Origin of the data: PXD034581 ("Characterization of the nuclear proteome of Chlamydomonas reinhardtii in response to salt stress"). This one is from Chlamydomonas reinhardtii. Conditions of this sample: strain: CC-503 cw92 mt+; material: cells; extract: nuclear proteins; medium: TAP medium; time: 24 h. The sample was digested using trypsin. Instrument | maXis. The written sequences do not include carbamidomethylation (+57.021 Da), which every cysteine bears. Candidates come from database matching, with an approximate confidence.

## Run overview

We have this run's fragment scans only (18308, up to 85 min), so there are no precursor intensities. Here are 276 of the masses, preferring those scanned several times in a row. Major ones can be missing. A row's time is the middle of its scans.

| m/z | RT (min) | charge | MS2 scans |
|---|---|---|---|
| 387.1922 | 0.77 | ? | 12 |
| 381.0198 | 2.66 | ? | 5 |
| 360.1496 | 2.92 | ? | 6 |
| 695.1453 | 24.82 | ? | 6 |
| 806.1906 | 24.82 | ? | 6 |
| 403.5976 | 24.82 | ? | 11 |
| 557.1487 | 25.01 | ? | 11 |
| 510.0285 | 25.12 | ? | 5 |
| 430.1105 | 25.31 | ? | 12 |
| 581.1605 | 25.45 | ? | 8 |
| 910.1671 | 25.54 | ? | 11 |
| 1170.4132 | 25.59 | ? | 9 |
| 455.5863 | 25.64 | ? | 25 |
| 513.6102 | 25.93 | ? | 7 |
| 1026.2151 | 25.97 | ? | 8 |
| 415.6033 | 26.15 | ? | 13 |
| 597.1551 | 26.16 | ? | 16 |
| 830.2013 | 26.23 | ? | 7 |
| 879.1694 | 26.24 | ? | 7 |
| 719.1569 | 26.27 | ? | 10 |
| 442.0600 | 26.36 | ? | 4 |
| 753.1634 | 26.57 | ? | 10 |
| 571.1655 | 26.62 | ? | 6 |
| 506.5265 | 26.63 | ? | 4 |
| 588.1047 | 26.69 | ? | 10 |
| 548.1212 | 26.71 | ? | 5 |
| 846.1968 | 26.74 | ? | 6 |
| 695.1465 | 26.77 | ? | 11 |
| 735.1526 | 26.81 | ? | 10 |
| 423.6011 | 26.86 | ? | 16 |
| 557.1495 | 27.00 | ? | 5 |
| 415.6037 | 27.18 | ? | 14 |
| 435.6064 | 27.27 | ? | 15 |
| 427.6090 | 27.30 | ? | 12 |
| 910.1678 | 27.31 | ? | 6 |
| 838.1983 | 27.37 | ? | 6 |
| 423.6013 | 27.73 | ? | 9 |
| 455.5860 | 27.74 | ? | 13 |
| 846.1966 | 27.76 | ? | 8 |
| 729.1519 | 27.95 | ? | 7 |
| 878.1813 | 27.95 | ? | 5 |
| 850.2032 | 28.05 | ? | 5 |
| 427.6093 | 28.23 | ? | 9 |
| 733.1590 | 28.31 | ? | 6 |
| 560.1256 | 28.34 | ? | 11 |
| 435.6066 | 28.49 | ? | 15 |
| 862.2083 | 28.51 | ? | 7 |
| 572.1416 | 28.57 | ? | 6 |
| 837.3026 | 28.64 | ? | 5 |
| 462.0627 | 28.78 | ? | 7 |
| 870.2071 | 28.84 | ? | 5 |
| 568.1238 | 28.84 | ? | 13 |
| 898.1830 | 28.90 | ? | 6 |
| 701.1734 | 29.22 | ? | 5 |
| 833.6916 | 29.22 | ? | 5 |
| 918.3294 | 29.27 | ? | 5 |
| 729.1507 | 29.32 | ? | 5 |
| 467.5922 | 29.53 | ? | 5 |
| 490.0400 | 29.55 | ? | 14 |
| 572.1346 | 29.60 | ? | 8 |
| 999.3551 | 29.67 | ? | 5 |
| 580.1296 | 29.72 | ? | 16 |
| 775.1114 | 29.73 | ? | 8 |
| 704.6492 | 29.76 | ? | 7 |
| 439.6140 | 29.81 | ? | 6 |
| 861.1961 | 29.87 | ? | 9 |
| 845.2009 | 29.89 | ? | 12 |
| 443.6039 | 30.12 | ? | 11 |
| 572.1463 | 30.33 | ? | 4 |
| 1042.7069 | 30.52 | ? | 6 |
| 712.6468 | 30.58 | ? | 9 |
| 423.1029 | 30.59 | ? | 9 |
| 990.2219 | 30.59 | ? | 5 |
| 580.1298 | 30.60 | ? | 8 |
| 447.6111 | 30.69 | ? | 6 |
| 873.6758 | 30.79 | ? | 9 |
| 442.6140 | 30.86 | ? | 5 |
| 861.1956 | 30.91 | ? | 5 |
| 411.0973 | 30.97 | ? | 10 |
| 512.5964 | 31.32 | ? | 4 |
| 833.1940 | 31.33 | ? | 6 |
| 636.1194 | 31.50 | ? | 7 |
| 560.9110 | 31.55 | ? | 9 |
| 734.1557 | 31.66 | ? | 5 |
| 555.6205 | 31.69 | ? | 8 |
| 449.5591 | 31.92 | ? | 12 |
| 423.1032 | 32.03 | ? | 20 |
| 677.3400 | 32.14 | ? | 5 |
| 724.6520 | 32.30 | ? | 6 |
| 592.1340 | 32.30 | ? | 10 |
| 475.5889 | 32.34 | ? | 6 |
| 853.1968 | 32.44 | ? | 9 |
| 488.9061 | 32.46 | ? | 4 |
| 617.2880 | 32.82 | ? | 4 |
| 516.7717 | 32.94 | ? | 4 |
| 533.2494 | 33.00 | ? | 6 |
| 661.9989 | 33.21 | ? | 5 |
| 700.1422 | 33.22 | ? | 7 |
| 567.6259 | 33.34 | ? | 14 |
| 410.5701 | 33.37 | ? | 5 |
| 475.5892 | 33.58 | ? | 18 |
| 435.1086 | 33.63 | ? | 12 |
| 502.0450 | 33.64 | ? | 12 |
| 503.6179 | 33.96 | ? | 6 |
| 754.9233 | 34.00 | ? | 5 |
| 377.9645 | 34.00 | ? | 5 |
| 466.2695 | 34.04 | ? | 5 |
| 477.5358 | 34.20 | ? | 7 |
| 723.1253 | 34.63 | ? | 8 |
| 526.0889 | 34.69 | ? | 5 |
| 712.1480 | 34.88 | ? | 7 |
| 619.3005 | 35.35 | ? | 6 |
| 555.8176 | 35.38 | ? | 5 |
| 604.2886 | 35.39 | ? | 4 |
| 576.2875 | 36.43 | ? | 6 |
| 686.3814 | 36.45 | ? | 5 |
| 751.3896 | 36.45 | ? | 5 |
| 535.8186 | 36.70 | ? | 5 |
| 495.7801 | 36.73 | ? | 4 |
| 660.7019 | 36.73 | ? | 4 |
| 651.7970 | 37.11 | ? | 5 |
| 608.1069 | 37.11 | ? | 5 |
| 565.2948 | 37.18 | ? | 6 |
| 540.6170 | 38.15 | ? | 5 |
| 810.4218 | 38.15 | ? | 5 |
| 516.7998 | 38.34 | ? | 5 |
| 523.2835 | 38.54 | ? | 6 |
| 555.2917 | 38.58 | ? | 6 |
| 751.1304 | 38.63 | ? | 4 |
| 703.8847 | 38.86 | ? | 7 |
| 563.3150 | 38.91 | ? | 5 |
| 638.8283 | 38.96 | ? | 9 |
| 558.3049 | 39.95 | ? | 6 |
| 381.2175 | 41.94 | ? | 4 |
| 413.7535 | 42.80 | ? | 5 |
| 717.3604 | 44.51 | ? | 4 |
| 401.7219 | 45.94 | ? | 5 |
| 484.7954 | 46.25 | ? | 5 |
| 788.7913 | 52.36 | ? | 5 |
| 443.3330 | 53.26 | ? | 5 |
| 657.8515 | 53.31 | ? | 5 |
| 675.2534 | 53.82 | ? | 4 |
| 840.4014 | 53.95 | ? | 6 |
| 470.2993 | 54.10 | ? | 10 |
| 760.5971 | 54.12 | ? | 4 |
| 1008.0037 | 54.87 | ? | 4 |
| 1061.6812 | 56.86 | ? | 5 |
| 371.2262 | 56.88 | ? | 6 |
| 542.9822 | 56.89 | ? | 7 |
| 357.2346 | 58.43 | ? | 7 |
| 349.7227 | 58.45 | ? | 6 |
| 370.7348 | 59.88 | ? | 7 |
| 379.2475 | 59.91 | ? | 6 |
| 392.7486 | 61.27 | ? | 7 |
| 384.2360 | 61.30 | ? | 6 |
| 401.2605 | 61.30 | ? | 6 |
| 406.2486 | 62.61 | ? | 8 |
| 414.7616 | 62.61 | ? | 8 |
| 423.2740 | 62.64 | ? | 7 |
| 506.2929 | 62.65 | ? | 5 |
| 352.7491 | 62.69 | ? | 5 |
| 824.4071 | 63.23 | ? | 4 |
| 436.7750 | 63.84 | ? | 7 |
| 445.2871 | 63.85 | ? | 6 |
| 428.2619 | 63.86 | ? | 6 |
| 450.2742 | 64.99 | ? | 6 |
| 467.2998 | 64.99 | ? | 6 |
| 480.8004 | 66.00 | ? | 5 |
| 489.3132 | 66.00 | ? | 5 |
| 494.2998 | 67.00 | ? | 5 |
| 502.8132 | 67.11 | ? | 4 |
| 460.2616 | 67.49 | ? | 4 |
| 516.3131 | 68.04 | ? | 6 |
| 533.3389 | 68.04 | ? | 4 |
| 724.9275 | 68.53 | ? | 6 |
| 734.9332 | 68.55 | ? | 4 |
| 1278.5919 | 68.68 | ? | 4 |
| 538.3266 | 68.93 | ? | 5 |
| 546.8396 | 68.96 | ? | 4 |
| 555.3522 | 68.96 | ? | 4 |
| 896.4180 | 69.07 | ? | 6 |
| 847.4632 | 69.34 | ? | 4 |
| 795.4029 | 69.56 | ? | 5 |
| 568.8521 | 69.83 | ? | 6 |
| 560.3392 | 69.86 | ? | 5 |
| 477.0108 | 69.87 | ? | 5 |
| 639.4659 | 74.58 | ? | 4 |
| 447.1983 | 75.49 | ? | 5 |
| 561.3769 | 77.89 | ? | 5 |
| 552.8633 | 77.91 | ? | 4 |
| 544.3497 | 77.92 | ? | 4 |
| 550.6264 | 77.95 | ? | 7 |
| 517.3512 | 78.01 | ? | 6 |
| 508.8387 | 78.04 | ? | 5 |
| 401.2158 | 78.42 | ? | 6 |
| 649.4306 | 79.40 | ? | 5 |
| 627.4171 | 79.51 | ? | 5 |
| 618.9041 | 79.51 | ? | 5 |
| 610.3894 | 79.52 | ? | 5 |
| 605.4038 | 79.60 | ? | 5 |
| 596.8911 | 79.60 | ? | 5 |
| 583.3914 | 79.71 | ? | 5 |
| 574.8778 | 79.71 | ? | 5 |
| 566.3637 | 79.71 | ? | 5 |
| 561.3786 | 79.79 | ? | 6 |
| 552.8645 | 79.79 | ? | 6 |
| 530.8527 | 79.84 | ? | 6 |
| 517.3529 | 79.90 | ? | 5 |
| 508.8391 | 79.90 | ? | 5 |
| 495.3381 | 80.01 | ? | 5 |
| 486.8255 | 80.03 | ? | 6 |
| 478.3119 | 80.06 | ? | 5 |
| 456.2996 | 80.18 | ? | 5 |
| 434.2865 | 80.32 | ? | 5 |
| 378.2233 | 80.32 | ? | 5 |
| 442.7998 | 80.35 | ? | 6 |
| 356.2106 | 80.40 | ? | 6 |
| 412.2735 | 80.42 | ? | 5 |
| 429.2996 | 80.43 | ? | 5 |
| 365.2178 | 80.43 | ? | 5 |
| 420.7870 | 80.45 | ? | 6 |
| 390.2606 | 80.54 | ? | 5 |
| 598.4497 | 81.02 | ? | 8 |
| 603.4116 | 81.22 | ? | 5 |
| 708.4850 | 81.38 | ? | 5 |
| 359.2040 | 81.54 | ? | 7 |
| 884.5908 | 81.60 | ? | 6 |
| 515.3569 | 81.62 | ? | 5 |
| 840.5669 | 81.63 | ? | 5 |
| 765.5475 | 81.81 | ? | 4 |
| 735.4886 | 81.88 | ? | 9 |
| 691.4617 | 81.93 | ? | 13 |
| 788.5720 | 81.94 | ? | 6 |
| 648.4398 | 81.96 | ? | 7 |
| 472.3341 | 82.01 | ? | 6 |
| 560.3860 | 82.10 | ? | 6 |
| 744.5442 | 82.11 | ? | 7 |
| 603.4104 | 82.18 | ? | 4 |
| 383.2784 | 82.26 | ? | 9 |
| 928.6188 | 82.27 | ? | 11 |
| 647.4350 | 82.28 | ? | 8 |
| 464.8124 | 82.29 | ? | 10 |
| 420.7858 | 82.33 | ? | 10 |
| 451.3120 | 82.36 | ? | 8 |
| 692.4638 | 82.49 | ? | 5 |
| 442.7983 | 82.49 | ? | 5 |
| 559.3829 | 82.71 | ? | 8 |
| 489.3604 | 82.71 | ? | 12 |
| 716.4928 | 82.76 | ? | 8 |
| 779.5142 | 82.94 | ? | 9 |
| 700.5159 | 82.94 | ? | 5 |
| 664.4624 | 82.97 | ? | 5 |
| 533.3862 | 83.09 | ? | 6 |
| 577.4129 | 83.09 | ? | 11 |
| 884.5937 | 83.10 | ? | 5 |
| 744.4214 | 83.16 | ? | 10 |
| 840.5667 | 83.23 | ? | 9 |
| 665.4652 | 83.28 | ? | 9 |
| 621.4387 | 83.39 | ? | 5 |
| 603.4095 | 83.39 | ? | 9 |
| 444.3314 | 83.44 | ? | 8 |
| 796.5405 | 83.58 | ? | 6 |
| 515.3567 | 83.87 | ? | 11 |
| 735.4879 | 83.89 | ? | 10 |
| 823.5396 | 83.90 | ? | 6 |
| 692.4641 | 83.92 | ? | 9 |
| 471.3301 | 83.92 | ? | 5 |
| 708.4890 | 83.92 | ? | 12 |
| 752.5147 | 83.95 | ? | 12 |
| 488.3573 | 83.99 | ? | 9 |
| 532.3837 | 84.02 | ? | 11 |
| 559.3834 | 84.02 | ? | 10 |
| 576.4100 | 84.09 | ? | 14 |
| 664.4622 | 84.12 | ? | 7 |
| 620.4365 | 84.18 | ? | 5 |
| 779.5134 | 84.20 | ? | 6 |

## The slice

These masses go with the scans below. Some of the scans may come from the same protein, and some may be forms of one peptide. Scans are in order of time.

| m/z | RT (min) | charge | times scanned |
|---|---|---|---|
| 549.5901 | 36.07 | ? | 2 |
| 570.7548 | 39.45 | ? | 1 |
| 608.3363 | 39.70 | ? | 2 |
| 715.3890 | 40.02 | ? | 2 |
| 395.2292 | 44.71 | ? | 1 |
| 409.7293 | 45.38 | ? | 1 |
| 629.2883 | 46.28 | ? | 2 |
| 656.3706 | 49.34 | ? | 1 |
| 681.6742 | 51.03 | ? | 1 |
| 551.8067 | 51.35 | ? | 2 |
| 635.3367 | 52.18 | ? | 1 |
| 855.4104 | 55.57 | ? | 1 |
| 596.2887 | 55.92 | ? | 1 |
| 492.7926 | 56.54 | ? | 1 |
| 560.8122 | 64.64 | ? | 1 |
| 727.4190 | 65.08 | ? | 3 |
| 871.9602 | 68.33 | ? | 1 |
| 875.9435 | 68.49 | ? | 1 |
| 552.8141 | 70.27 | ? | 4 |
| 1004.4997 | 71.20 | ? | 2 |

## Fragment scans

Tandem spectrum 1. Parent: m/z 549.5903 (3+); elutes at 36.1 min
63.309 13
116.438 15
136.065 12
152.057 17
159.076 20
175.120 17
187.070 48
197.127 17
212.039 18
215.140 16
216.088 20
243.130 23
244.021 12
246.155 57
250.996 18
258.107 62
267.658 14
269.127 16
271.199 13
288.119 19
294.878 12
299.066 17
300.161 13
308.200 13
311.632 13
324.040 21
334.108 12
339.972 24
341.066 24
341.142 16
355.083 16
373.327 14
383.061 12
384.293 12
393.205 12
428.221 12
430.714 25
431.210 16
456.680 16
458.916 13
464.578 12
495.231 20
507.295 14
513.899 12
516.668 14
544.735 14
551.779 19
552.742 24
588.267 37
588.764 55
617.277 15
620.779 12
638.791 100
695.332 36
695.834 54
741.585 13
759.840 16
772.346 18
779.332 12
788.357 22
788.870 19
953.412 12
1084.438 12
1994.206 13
Best hit: AGELTADEAREEEAR
Match confidence: almost certain
Fragment assignments:
175.120	y1
246.155	y2
430.714	y7^2
495.231	y8^2
552.742	y9^2
588.267	y10^2
638.791	y11^2
695.332	y12^2
788.357	y14^2
258.107	b3
772.346	y6-NH3
288.119	internal TAD
695.834	y12^2+i

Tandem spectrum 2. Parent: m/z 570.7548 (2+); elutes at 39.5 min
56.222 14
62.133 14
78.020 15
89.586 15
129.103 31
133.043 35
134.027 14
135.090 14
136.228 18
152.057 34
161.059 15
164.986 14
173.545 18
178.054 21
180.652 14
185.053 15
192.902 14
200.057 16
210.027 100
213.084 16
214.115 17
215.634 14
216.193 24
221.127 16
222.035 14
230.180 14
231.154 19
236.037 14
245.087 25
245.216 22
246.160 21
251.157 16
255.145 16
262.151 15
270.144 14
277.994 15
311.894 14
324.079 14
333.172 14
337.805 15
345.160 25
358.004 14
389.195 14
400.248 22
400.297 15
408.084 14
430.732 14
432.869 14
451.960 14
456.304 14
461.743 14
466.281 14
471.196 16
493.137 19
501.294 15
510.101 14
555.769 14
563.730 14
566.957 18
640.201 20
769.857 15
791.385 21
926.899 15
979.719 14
Best hit: ATKVTFDDDE
Match confidence: highly likely
Fragment assignments:
493.137	y4
640.201	y5
400.248	b4
501.294	b5
251.157	b5^2

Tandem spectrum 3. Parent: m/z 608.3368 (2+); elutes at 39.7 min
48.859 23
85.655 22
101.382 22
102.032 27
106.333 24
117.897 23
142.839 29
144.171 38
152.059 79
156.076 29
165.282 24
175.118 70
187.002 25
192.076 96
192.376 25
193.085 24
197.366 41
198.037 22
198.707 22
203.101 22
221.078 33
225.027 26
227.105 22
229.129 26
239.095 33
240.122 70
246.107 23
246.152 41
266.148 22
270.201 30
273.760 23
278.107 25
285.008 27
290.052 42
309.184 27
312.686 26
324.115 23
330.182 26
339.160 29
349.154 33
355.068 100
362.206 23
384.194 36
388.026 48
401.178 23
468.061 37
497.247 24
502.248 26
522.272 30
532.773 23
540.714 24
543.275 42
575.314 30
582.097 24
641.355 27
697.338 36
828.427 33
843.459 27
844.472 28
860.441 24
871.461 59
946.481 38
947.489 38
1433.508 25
Best hit: LRELETEVAR
Match confidence: almost certain
Fragment assignments:
175.118	y1
246.152	y2
575.314	y5
946.481	y8
641.355	b5
871.461	b7
229.129	y2-NH3
543.275	y9-NH3^2
843.459	a7
947.489	y8+i

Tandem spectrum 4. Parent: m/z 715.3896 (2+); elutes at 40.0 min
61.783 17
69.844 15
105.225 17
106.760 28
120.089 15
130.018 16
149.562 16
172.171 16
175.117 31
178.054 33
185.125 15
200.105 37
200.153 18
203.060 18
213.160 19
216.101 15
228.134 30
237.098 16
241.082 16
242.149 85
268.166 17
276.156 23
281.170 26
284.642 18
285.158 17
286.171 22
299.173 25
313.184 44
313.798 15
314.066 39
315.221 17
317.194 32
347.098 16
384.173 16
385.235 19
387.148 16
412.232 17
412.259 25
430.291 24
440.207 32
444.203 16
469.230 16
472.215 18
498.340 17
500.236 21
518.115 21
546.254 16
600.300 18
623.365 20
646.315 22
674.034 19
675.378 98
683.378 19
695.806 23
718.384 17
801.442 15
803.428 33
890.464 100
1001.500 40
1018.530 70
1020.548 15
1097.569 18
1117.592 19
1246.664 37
Best hit: LAGAVQSQGSTLAAR
Match confidence: almost certain
Fragment assignments:
175.117	y1
317.194	y3
675.378	y7
803.428	y8
890.464	y9
1018.530	y10
1117.592	y11
185.125	b2
242.149	b3
313.184	b4
412.259	b5
1001.500	y10-NH3
228.134	internal GAV
299.173	internal AVQ

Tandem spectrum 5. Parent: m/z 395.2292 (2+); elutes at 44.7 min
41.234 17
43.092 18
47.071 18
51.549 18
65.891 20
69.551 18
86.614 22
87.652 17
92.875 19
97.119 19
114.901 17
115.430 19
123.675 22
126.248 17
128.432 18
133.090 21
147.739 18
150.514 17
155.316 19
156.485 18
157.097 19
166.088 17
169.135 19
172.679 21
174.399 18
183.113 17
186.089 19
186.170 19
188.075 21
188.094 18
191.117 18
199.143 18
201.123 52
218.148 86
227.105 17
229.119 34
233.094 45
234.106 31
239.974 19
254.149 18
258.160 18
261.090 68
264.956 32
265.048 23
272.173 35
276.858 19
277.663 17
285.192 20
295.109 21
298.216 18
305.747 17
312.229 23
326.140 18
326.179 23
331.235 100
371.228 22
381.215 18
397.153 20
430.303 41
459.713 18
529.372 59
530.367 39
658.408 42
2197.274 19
Best hit: MEVVLAK
Match confidence: almost certain
Fragment assignments:
218.148	y2
331.235	y3
430.303	y4
529.372	y5
658.408	y6
261.090	b2
201.123	y2-NH3
233.094	a2
312.229	internal VVL

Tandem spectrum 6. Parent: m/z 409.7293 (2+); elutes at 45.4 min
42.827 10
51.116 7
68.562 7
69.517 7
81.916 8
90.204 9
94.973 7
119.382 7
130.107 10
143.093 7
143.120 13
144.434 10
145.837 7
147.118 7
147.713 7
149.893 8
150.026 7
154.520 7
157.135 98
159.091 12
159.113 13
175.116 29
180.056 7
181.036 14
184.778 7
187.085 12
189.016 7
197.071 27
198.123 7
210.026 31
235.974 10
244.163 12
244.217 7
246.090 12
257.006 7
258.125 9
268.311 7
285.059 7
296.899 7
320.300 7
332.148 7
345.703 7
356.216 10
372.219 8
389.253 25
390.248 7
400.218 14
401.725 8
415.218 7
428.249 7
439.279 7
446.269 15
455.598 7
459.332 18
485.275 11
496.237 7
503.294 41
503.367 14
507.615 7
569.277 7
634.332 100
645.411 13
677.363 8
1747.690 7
Best hit: AIMNLTR
Match confidence: more likely than not
Fragment assignments:
175.116	y1
389.253	y3
503.294	y4
634.332	y5
372.219	y3-NH3
485.275	y4-H2O
157.135	a2

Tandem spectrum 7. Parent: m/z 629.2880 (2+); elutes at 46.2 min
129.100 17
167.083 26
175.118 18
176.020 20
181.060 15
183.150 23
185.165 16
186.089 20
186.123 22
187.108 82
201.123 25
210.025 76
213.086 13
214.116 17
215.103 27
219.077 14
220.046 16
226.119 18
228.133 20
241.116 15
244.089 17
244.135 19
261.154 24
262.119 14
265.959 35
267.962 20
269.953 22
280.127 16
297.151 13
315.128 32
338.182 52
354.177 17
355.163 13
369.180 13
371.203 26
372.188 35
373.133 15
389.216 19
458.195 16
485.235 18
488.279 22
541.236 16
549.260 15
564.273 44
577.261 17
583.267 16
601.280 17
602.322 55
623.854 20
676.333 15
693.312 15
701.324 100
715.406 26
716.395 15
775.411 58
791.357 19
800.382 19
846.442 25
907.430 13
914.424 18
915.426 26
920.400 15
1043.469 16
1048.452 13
Best hit: DVENVAYEYR
Match confidence: almost certain
Fragment assignments:
175.118	y1
338.182	y2
701.324	y5
800.382	y6
914.424	y7
1043.469	y8
215.103	b2
458.195	b4
791.357	b7
920.400	b8
187.108	a2

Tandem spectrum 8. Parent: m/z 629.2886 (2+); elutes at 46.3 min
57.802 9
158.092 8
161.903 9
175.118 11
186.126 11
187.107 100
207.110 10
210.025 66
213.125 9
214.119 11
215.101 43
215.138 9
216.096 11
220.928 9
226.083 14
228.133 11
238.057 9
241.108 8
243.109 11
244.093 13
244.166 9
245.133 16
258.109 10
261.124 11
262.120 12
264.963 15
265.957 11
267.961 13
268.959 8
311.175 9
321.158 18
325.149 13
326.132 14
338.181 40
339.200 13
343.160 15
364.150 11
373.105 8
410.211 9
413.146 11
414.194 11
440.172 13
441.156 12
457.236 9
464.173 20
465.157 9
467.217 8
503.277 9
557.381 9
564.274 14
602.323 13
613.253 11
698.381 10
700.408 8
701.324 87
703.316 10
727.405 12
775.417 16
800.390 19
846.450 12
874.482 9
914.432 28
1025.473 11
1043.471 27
The same precursor as scan 7 and at about the same time. The peaks in common include that scan's b2, y1, y2, y5, y6, y7 and y8.
Best hit: DVENVAYEYR
Match confidence: almost certain
Fragment assignments:
175.118	y1
338.181	y2
467.217	y3
701.324	y5
800.390	y6
914.432	y7
1043.471	y8
215.101	b2
158.092	y1-NH3
321.158	y2-NH3
613.253	y4-NH3
1025.473	y8-H2O
326.132	b3-H2O
440.172	b4-H2O
441.156	b4-NH3
187.107	a2
214.119	internal NV
216.096	internal EN-CO
226.083	internal EN-H2O
244.093	internal EN
325.149	internal VEN-H2O
343.160	internal VEN
364.150	internal AYE
414.194	internal ENVA

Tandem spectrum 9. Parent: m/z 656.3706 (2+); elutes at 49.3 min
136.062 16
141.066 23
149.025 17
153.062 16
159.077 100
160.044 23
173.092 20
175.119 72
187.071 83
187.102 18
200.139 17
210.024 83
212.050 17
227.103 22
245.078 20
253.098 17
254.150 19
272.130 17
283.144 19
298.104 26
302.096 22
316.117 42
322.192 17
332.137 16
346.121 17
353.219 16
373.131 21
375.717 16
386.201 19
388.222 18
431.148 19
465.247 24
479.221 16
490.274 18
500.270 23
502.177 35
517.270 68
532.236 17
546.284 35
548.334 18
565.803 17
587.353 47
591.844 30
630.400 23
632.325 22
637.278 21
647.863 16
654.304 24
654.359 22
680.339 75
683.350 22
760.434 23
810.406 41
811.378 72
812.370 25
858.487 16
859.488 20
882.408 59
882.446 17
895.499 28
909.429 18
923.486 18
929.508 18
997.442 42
Best hit: EAPRVEQLLTR
Match confidence: more likely than not
Fragment assignments:
175.119	y1
630.400	y5
858.487	y7
591.844	y10^2
810.406	b7
923.486	b8
173.092	a2
895.499	a8
647.863	parent-NH3^2

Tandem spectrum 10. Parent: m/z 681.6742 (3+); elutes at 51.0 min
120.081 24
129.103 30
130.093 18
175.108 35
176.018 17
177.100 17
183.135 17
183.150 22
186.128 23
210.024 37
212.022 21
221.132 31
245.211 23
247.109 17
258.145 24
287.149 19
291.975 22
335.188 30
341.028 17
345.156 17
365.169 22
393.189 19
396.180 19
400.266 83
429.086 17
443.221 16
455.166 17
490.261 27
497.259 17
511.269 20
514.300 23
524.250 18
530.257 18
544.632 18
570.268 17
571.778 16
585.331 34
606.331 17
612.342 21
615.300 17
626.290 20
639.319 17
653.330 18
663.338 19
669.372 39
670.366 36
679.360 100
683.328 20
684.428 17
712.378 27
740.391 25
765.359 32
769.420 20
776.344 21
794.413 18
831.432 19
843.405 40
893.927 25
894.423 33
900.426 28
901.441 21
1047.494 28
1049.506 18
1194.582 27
Best hit: AGKTGVAYTFFCAGPDKPR
Match confidence: almost certain
Fragment assignments:
400.266	y3
258.145	y4^2
612.342	y5
669.372	y6
335.188	y6^2
740.391	y7
900.426	y8
1047.494	y9
524.250	y9^2
1194.582	y10
765.359	y13^2
843.405	y15^2
893.927	y16^2
514.300	b6
585.331	b7
639.319	y11-H2O^2
120.081	b3-H2O^2
497.259	b6-NH3
831.432	b9-H2O
894.423	y16^2+i

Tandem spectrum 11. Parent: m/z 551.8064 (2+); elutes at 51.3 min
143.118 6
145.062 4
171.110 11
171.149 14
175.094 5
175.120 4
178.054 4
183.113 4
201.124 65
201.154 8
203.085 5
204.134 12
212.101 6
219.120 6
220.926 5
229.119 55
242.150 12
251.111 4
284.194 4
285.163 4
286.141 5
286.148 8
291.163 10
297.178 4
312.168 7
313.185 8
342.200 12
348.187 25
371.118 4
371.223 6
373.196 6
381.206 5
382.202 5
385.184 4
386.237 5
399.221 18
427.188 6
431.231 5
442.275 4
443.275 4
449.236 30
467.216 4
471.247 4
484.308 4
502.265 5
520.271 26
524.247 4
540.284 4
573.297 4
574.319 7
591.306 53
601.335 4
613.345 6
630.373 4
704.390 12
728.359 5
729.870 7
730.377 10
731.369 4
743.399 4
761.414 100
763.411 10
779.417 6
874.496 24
Best hit: DLIGIAATGSGK
Match confidence: almost certain
Fragment assignments:
204.134	y2
291.163	y3
348.187	y4
449.236	y5
520.271	y6
591.306	y7
704.390	y8
761.414	y9
381.206	y9^2
874.496	y10
229.119	b2
342.200	b3
399.221	b4
431.231	y5-H2O
502.265	y6-H2O
573.297	y7-H2O
743.399	y9-H2O
201.124	a2
143.118	internal IG-CO
145.062	internal GS
171.110	internal IG
242.150	internal GIA
284.194	internal LIG
313.185	internal GIAA

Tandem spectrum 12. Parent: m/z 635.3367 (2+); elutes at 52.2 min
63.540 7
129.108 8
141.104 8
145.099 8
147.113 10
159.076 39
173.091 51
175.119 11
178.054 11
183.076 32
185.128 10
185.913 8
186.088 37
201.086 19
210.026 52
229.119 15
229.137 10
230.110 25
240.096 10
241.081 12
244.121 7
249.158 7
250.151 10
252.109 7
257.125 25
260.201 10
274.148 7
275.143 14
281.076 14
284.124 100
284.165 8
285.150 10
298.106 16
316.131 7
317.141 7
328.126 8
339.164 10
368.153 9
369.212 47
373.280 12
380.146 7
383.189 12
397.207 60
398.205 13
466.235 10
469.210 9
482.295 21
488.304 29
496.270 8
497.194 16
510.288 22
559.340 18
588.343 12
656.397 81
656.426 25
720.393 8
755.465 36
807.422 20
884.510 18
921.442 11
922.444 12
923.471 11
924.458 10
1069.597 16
Best hit: EAGQEVPADLLK
Match confidence: almost certain
Fragment assignments:
147.113	y1
260.201	y2
373.280	y3
488.304	y4
559.340	y5
656.397	y6
755.465	y7
884.510	y8
1069.597	y10
201.086	b2
183.076	b2-H2O
240.096	b3-H2O
368.153	b4-H2O
497.194	b5-H2O
173.091	a2
230.110	a3
257.125	internal AGQ
284.124	internal PAD
383.189	internal VPAD
397.207	internal EVPA
510.288	internal PADLL

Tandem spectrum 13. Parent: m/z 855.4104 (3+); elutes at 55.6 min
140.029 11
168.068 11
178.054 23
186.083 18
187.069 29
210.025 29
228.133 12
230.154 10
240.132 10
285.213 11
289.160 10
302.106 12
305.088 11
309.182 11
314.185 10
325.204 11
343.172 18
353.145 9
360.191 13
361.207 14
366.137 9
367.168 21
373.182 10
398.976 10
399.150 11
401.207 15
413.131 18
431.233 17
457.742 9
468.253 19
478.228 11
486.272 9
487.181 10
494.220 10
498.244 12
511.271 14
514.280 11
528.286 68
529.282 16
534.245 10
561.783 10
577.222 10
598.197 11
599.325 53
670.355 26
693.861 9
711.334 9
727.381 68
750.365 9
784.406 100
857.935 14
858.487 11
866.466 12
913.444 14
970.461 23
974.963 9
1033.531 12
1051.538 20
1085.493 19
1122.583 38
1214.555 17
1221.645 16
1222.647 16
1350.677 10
Best hit: TGLELLEHSAAVEEDGEGGAAPAAGGR
Match confidence: almost certain
Fragment assignments:
289.160	y3
431.233	y5
528.286	y6
599.325	y7
670.355	y8
727.381	y9
784.406	y10
913.444	y11
970.461	y12
1085.493	y13
1214.555	y14
401.207	b4
514.280	b5
1051.538	b10
1122.583	b11
561.783	b11^2
1221.645	b12
1350.677	b13
343.172	y4-NH3
511.271	y6-NH3
534.245	y13-H2O^2
1033.531	b10-H2O
187.069	internal GE
240.132	internal AAP
367.168	internal HSAA
1222.647	b12+i

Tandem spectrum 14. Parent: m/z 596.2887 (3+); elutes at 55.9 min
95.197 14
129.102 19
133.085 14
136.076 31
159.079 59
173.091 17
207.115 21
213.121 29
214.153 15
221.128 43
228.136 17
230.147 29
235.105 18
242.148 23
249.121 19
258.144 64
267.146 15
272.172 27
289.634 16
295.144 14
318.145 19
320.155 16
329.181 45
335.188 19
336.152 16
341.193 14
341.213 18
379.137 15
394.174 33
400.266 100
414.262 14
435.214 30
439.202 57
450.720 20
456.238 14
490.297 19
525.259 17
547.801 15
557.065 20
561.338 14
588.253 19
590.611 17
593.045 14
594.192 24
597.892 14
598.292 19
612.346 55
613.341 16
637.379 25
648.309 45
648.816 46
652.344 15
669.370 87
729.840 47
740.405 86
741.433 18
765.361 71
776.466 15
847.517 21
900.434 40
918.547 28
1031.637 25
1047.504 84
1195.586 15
Compared with scan 10, this peptide measures about 256.16 Da lighter. Recurring here: that scan's y3, y5, y6, y6^2, y7, y8, y9 and y13^2. Moved by the same mass: that scan's b6 to 258.144 (b3 here), b7 to 329.181 (b4 here).
Best hit: TGVAYTFFCAGPDKPR
Match confidence: almost certain
Fragment assignments:
272.172	y2
400.266	y3
612.346	y5
669.370	y6
335.188	y6^2
740.405	y7
900.434	y8
450.720	y8^2
1047.504	y9
648.309	y11^2
729.840	y12^2
765.361	y13^2
159.079	b2
258.144	b3
329.181	b4
652.344	y6-NH3
230.147	a3
590.611	parent-NH3^3
221.128	internal TF-CO
228.136	internal GVA
249.121	internal TF
295.144	internal FF
136.076	Imm-Y
648.816	y11^2+i

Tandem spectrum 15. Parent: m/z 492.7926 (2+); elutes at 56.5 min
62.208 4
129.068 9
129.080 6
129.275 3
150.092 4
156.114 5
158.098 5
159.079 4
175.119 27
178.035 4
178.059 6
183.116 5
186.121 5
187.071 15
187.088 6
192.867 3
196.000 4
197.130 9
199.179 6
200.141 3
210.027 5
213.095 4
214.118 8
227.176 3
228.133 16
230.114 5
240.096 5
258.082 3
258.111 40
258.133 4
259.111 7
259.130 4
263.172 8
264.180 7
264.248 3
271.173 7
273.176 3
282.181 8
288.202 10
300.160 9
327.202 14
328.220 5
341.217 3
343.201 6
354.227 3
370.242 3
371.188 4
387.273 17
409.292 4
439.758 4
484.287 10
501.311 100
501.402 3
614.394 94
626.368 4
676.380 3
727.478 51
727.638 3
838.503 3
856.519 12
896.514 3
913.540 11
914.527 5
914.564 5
Best hit: AGELINVLR
Match confidence: almost certain
Fragment assignments:
175.119	y1
288.202	y2
387.273	y3
501.311	y4
614.394	y5
727.478	y6
856.519	y7
913.540	y8
129.068	b2
258.111	b3
371.188	b4
271.173	y2-NH3
370.242	y3-NH3
838.503	y7-H2O
896.514	y8-NH3
240.096	b3-H2O
230.114	a3
484.287	parent-NH3^2
186.121	internal NV-CO
187.071	internal GE
199.179	internal LI-CO
214.118	internal NV
227.176	internal LI
228.133	internal IN
327.202	internal INV
341.217	internal LIN

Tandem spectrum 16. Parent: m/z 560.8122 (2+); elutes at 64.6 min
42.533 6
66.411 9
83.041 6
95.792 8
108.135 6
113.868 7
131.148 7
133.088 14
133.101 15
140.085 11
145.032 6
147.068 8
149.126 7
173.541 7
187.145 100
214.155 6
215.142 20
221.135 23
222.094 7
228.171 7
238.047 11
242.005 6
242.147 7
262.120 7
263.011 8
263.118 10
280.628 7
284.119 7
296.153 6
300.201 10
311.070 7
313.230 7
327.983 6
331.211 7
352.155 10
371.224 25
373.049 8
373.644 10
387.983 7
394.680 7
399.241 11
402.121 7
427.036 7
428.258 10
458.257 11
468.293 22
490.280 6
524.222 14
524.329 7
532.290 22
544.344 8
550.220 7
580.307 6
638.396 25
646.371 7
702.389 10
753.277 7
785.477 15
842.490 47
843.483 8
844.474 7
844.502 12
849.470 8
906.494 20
Best hit: TLGFGLPM(ox)LR
Match confidence: highly likely
Fragment assignments:
532.290	y4
702.389	y6
849.470	y7
906.494	y8
215.142	b2
468.293	y4-CH4SO
842.490	y8-CH4SO
187.145	a2
262.120	internal GFG

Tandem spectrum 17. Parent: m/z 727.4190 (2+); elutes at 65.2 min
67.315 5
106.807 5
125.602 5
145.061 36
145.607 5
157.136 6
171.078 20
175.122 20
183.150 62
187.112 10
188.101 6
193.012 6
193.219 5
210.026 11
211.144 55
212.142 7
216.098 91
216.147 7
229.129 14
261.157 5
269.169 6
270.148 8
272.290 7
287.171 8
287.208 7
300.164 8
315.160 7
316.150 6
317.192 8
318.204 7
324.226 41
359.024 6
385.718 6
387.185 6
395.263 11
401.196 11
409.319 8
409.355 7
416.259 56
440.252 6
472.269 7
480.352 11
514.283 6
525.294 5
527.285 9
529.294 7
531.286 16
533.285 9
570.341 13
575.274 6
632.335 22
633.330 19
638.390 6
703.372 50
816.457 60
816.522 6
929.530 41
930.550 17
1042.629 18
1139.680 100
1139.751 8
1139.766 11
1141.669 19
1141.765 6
Best hit: SGAVPLLIATDVAAR
Match confidence: almost certain
Fragment assignments:
175.122	y1
317.192	y3
416.259	y4
531.286	y5
632.335	y6
703.372	y7
816.457	y8
929.530	y9
1042.629	y10
1139.680	y11
570.341	y11^2
145.061	b2
216.098	b3
525.294	b6
638.390	b7
229.129	y2-NH3
300.164	y3-NH3
188.101	a3
183.150	internal PL-CO
211.144	internal PL
316.150	internal TDV
324.226	internal PLL
387.185	internal ATDV

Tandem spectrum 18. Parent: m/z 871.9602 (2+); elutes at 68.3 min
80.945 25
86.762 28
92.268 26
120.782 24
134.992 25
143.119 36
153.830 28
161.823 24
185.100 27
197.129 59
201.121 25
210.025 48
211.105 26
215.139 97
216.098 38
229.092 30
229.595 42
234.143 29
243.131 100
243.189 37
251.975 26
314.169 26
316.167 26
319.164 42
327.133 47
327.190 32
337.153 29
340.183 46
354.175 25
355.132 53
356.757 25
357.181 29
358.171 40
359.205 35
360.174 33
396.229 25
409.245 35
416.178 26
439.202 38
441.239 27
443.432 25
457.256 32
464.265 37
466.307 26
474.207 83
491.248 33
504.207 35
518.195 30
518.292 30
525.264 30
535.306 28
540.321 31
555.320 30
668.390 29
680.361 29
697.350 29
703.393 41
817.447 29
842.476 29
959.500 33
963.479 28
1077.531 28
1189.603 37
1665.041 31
Best hit: ELALQINEVLEEAGSK
Match confidence: highly likely
Fragment assignments:
234.143	y2
491.248	y5
243.131	b2
314.169	b3
555.320	b5
668.390	b6
474.207	y5-NH3
409.245	b4-H2O
215.139	a2

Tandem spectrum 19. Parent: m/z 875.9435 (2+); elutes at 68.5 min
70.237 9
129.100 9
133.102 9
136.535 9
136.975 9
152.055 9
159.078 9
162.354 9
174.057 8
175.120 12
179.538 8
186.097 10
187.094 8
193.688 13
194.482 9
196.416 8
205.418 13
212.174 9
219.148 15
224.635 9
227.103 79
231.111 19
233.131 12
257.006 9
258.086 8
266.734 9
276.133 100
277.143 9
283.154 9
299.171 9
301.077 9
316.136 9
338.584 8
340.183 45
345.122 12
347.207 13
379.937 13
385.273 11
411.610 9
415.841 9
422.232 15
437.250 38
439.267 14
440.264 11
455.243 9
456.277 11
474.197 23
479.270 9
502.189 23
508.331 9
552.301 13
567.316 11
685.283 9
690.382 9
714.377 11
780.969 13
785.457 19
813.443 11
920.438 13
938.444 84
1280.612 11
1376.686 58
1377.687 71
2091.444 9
Best hit: GAFVPELVPMSADVYR
Match confidence: more likely than not
Fragment assignments:
175.120	y1
437.250	y3
938.444	y8
1376.686	y12
276.133	b3
714.377	b7
813.443	b8
920.438	y8-H2O
785.457	a8
340.183	internal PEL
1377.687	y12+i

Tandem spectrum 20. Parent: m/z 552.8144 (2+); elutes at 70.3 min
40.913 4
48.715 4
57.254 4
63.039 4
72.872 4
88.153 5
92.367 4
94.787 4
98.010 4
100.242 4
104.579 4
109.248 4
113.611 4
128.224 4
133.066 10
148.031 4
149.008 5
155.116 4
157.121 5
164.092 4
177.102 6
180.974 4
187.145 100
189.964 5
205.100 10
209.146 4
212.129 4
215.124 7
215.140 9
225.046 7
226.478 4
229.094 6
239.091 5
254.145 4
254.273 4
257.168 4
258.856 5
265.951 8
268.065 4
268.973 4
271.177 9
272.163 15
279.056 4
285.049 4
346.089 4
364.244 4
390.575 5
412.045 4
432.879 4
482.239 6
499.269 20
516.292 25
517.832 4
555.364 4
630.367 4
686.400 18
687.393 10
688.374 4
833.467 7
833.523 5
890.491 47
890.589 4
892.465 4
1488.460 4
Relative to scan 16, this peptide measures about 16.00 Da lighter. Shared peaks include scan 16's b2. Moved by the same mass: scan 16's y4 to 516.292, y7 to 833.467, y8 to 890.491.
Best hit: TLGFGLPMLR
Match confidence: highly likely
Fragment assignments:
516.292	y4
833.467	y7
890.491	y8
215.140	b2
272.163	b3
686.400	b7
271.177	y2-NH3
499.269	y4-NH3
254.145	b3-H2O
187.145	a2
177.102	internal GF-CO
205.100	internal GF

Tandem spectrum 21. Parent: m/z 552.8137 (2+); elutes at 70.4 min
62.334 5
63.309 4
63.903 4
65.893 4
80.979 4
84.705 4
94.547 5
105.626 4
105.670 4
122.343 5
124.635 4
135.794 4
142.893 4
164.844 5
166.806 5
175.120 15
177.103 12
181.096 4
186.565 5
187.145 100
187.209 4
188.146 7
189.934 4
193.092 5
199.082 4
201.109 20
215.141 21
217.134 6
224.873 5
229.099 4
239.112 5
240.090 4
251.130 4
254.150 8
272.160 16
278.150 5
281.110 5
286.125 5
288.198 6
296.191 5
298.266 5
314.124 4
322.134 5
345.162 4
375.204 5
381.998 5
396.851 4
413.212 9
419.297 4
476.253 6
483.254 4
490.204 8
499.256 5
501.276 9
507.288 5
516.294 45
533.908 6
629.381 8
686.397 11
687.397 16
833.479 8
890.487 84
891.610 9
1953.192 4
Same precursor as scan 20 and at about the same time. The peaks in common include scan 20's b2, b3, b7, y4, y7 and y8.
Best hit: TLGFGLPMLR
Match confidence: almost certain
Fragment assignments:
175.120	y1
288.198	y2
516.294	y4
629.381	y5
833.479	y7
890.487	y8
215.141	b2
272.160	b3
476.253	b5
686.397	b7
254.150	b3-H2O
187.145	a2
229.099	internal PM
375.204	internal LGFG
188.146	a2+i

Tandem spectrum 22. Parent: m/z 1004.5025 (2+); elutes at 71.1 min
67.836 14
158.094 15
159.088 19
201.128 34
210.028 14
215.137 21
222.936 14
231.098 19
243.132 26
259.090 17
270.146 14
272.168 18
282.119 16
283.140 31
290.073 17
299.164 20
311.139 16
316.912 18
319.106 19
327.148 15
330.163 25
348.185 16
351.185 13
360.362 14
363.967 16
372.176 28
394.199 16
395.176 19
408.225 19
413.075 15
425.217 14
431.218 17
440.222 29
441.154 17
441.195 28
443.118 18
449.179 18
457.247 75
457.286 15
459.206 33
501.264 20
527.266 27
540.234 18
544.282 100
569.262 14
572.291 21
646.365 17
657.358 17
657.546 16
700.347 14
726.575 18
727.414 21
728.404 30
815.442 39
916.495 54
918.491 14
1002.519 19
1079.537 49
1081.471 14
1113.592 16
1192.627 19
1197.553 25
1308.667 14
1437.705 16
Best hit: SLEELEDLYTSALSPGGAR
Match confidence: highly likely
Fragment assignments:
457.247	y5
544.282	y6
657.358	y7
728.404	y8
815.442	y9
408.225	y9^2
916.495	y10
1079.537	y11
1192.627	y12
330.163	b3
459.206	b4
572.291	b5
158.094	y1-NH3
440.222	y5-NH3
527.266	y6-NH3
441.195	b4-H2O
215.137	internal LE-CO
231.098	internal EE-CO
243.132	internal LE
259.090	internal EE
283.140	internal PGGA
372.176	internal LEE

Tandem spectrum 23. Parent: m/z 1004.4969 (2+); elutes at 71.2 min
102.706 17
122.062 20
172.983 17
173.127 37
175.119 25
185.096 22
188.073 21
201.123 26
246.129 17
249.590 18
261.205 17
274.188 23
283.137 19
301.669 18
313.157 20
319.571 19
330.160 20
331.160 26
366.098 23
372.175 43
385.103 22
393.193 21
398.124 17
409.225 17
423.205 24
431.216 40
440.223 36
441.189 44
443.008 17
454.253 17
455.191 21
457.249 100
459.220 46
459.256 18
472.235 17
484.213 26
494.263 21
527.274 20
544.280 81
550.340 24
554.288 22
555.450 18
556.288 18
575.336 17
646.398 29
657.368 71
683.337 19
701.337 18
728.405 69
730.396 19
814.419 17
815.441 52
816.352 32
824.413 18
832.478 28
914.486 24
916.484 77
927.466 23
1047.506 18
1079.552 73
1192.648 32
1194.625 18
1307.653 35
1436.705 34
Same precursor as scan 22 and at about the same time. Shared peaks include that scan's y5, y6, y7, y8, y9, y10, y11 and y12.
Best hit: SLEELEDLYTSALSPGGAR
Match confidence: almost certain
Fragment assignments:
175.119	y1
457.249	y5
544.280	y6
657.368	y7
728.405	y8
815.441	y9
916.484	y10
1079.552	y11
1192.648	y12
1307.653	y13
1436.705	y14
201.123	b2
330.160	b3
701.337	b6
816.352	b7
440.223	y5-NH3
554.288	b5-H2O
683.337	b6-H2O
173.127	a2
372.175	internal LEE

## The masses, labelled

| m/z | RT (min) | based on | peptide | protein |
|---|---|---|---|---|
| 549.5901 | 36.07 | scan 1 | AGELTADEAREEEAR | RNA helicase (A0A2K3D5D3) |
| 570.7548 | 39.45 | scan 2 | ATKVTFDDDE | RNA helicase (A0A2K3D5D3) |
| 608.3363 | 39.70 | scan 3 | LRELETEVAR | Uncharacterized protein (A0A2K3DF27) |
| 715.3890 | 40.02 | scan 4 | LAGAVQSQGSTLAAR | Uncharacterized protein (A0A2K3DF27) |
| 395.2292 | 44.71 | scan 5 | MEVVLAK | DNA/RNA-binding protein Alba-like domain-containing protein (A8J1I6) |
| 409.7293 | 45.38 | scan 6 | AIMNLTR (uncertain) | RNA helicase (A0A2K3D5D3), if the peptide is right |
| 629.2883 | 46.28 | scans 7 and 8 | DVENVAYEYR | Uncharacterized protein (A0A2K3CP43) |
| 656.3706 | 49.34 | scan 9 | EAPRVEQLLTR (uncertain) | RNA helicase (A0A2K3D5D3), if the peptide is right |
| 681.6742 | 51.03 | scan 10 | AGKTGVAYTFFCAGPDKPR | RNA helicase (A0A2K3D5D3) |
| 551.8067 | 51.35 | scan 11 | DLIGIAATGSGK | RNA helicase (A0A2K3D5D3) |
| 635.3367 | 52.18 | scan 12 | EAGQEVPADLLK | RNA helicase (A0A2K3D5D3) |
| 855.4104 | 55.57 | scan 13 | TGLELLEHSAAVEEDGEGGAAPAAGGR | DNA/RNA-binding protein Alba-like domain-containing protein (A8J1I6) |
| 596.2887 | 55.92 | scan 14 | TGVAYTFFCAGPDKPR | RNA helicase (A0A2K3D5D3) |
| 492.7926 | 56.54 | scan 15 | AGELINVLR | RNA helicase (A0A2K3D5D3) |
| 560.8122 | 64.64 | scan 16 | TLGFGLPM(ox)LR | RNA helicase (A0A2K3D5D3) |
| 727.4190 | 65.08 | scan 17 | SGAVPLLIATDVAAR | RNA helicase (A0A2K3D5D3) |
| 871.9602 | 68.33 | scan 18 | ELALQINEVLEEAGSK | RNA helicase (A0A2K3D5D3) |
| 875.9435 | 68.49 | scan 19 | GAFVPELVPMSADVYR (uncertain) | Uncharacterized protein (A0A2K3DF27), if the peptide is right |
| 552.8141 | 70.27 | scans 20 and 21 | TLGFGLPMLR | RNA helicase (A0A2K3D5D3) |
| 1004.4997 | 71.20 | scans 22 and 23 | SLEELEDLYTSALSPGGAR | Uncharacterized protein (A0A2K3DF27) |

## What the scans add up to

- Scans 1, 2, 10, 11, 12, 14, 15, 16, 17, 18, 20 and 21: 10 peptides of RNA helicase (CHLRE_12g539100v5, A0A2K3D5D3). These scans cover residues 27-41, 243-264, 290-305, 503-517, 549-588 and 614-623 of its 623 residues. Scans 6 and 9 may belong here too.
- Scans 3, 4, 22 and 23: 3 peptides of Uncharacterized protein (CHLRE_09g401923v5, A0A2K3DF27). These scans cover residues 81-105 and 524-542 of its 757 residues. Scan 19 may belong here too.
- Scans 5 and 13: 2 peptides of DNA/RNA-binding protein Alba-like domain-containing protein (CHLRE_09g401600v5, A8J1I6). These scans cover residues 71-97 and 104-110 of its 143 residues.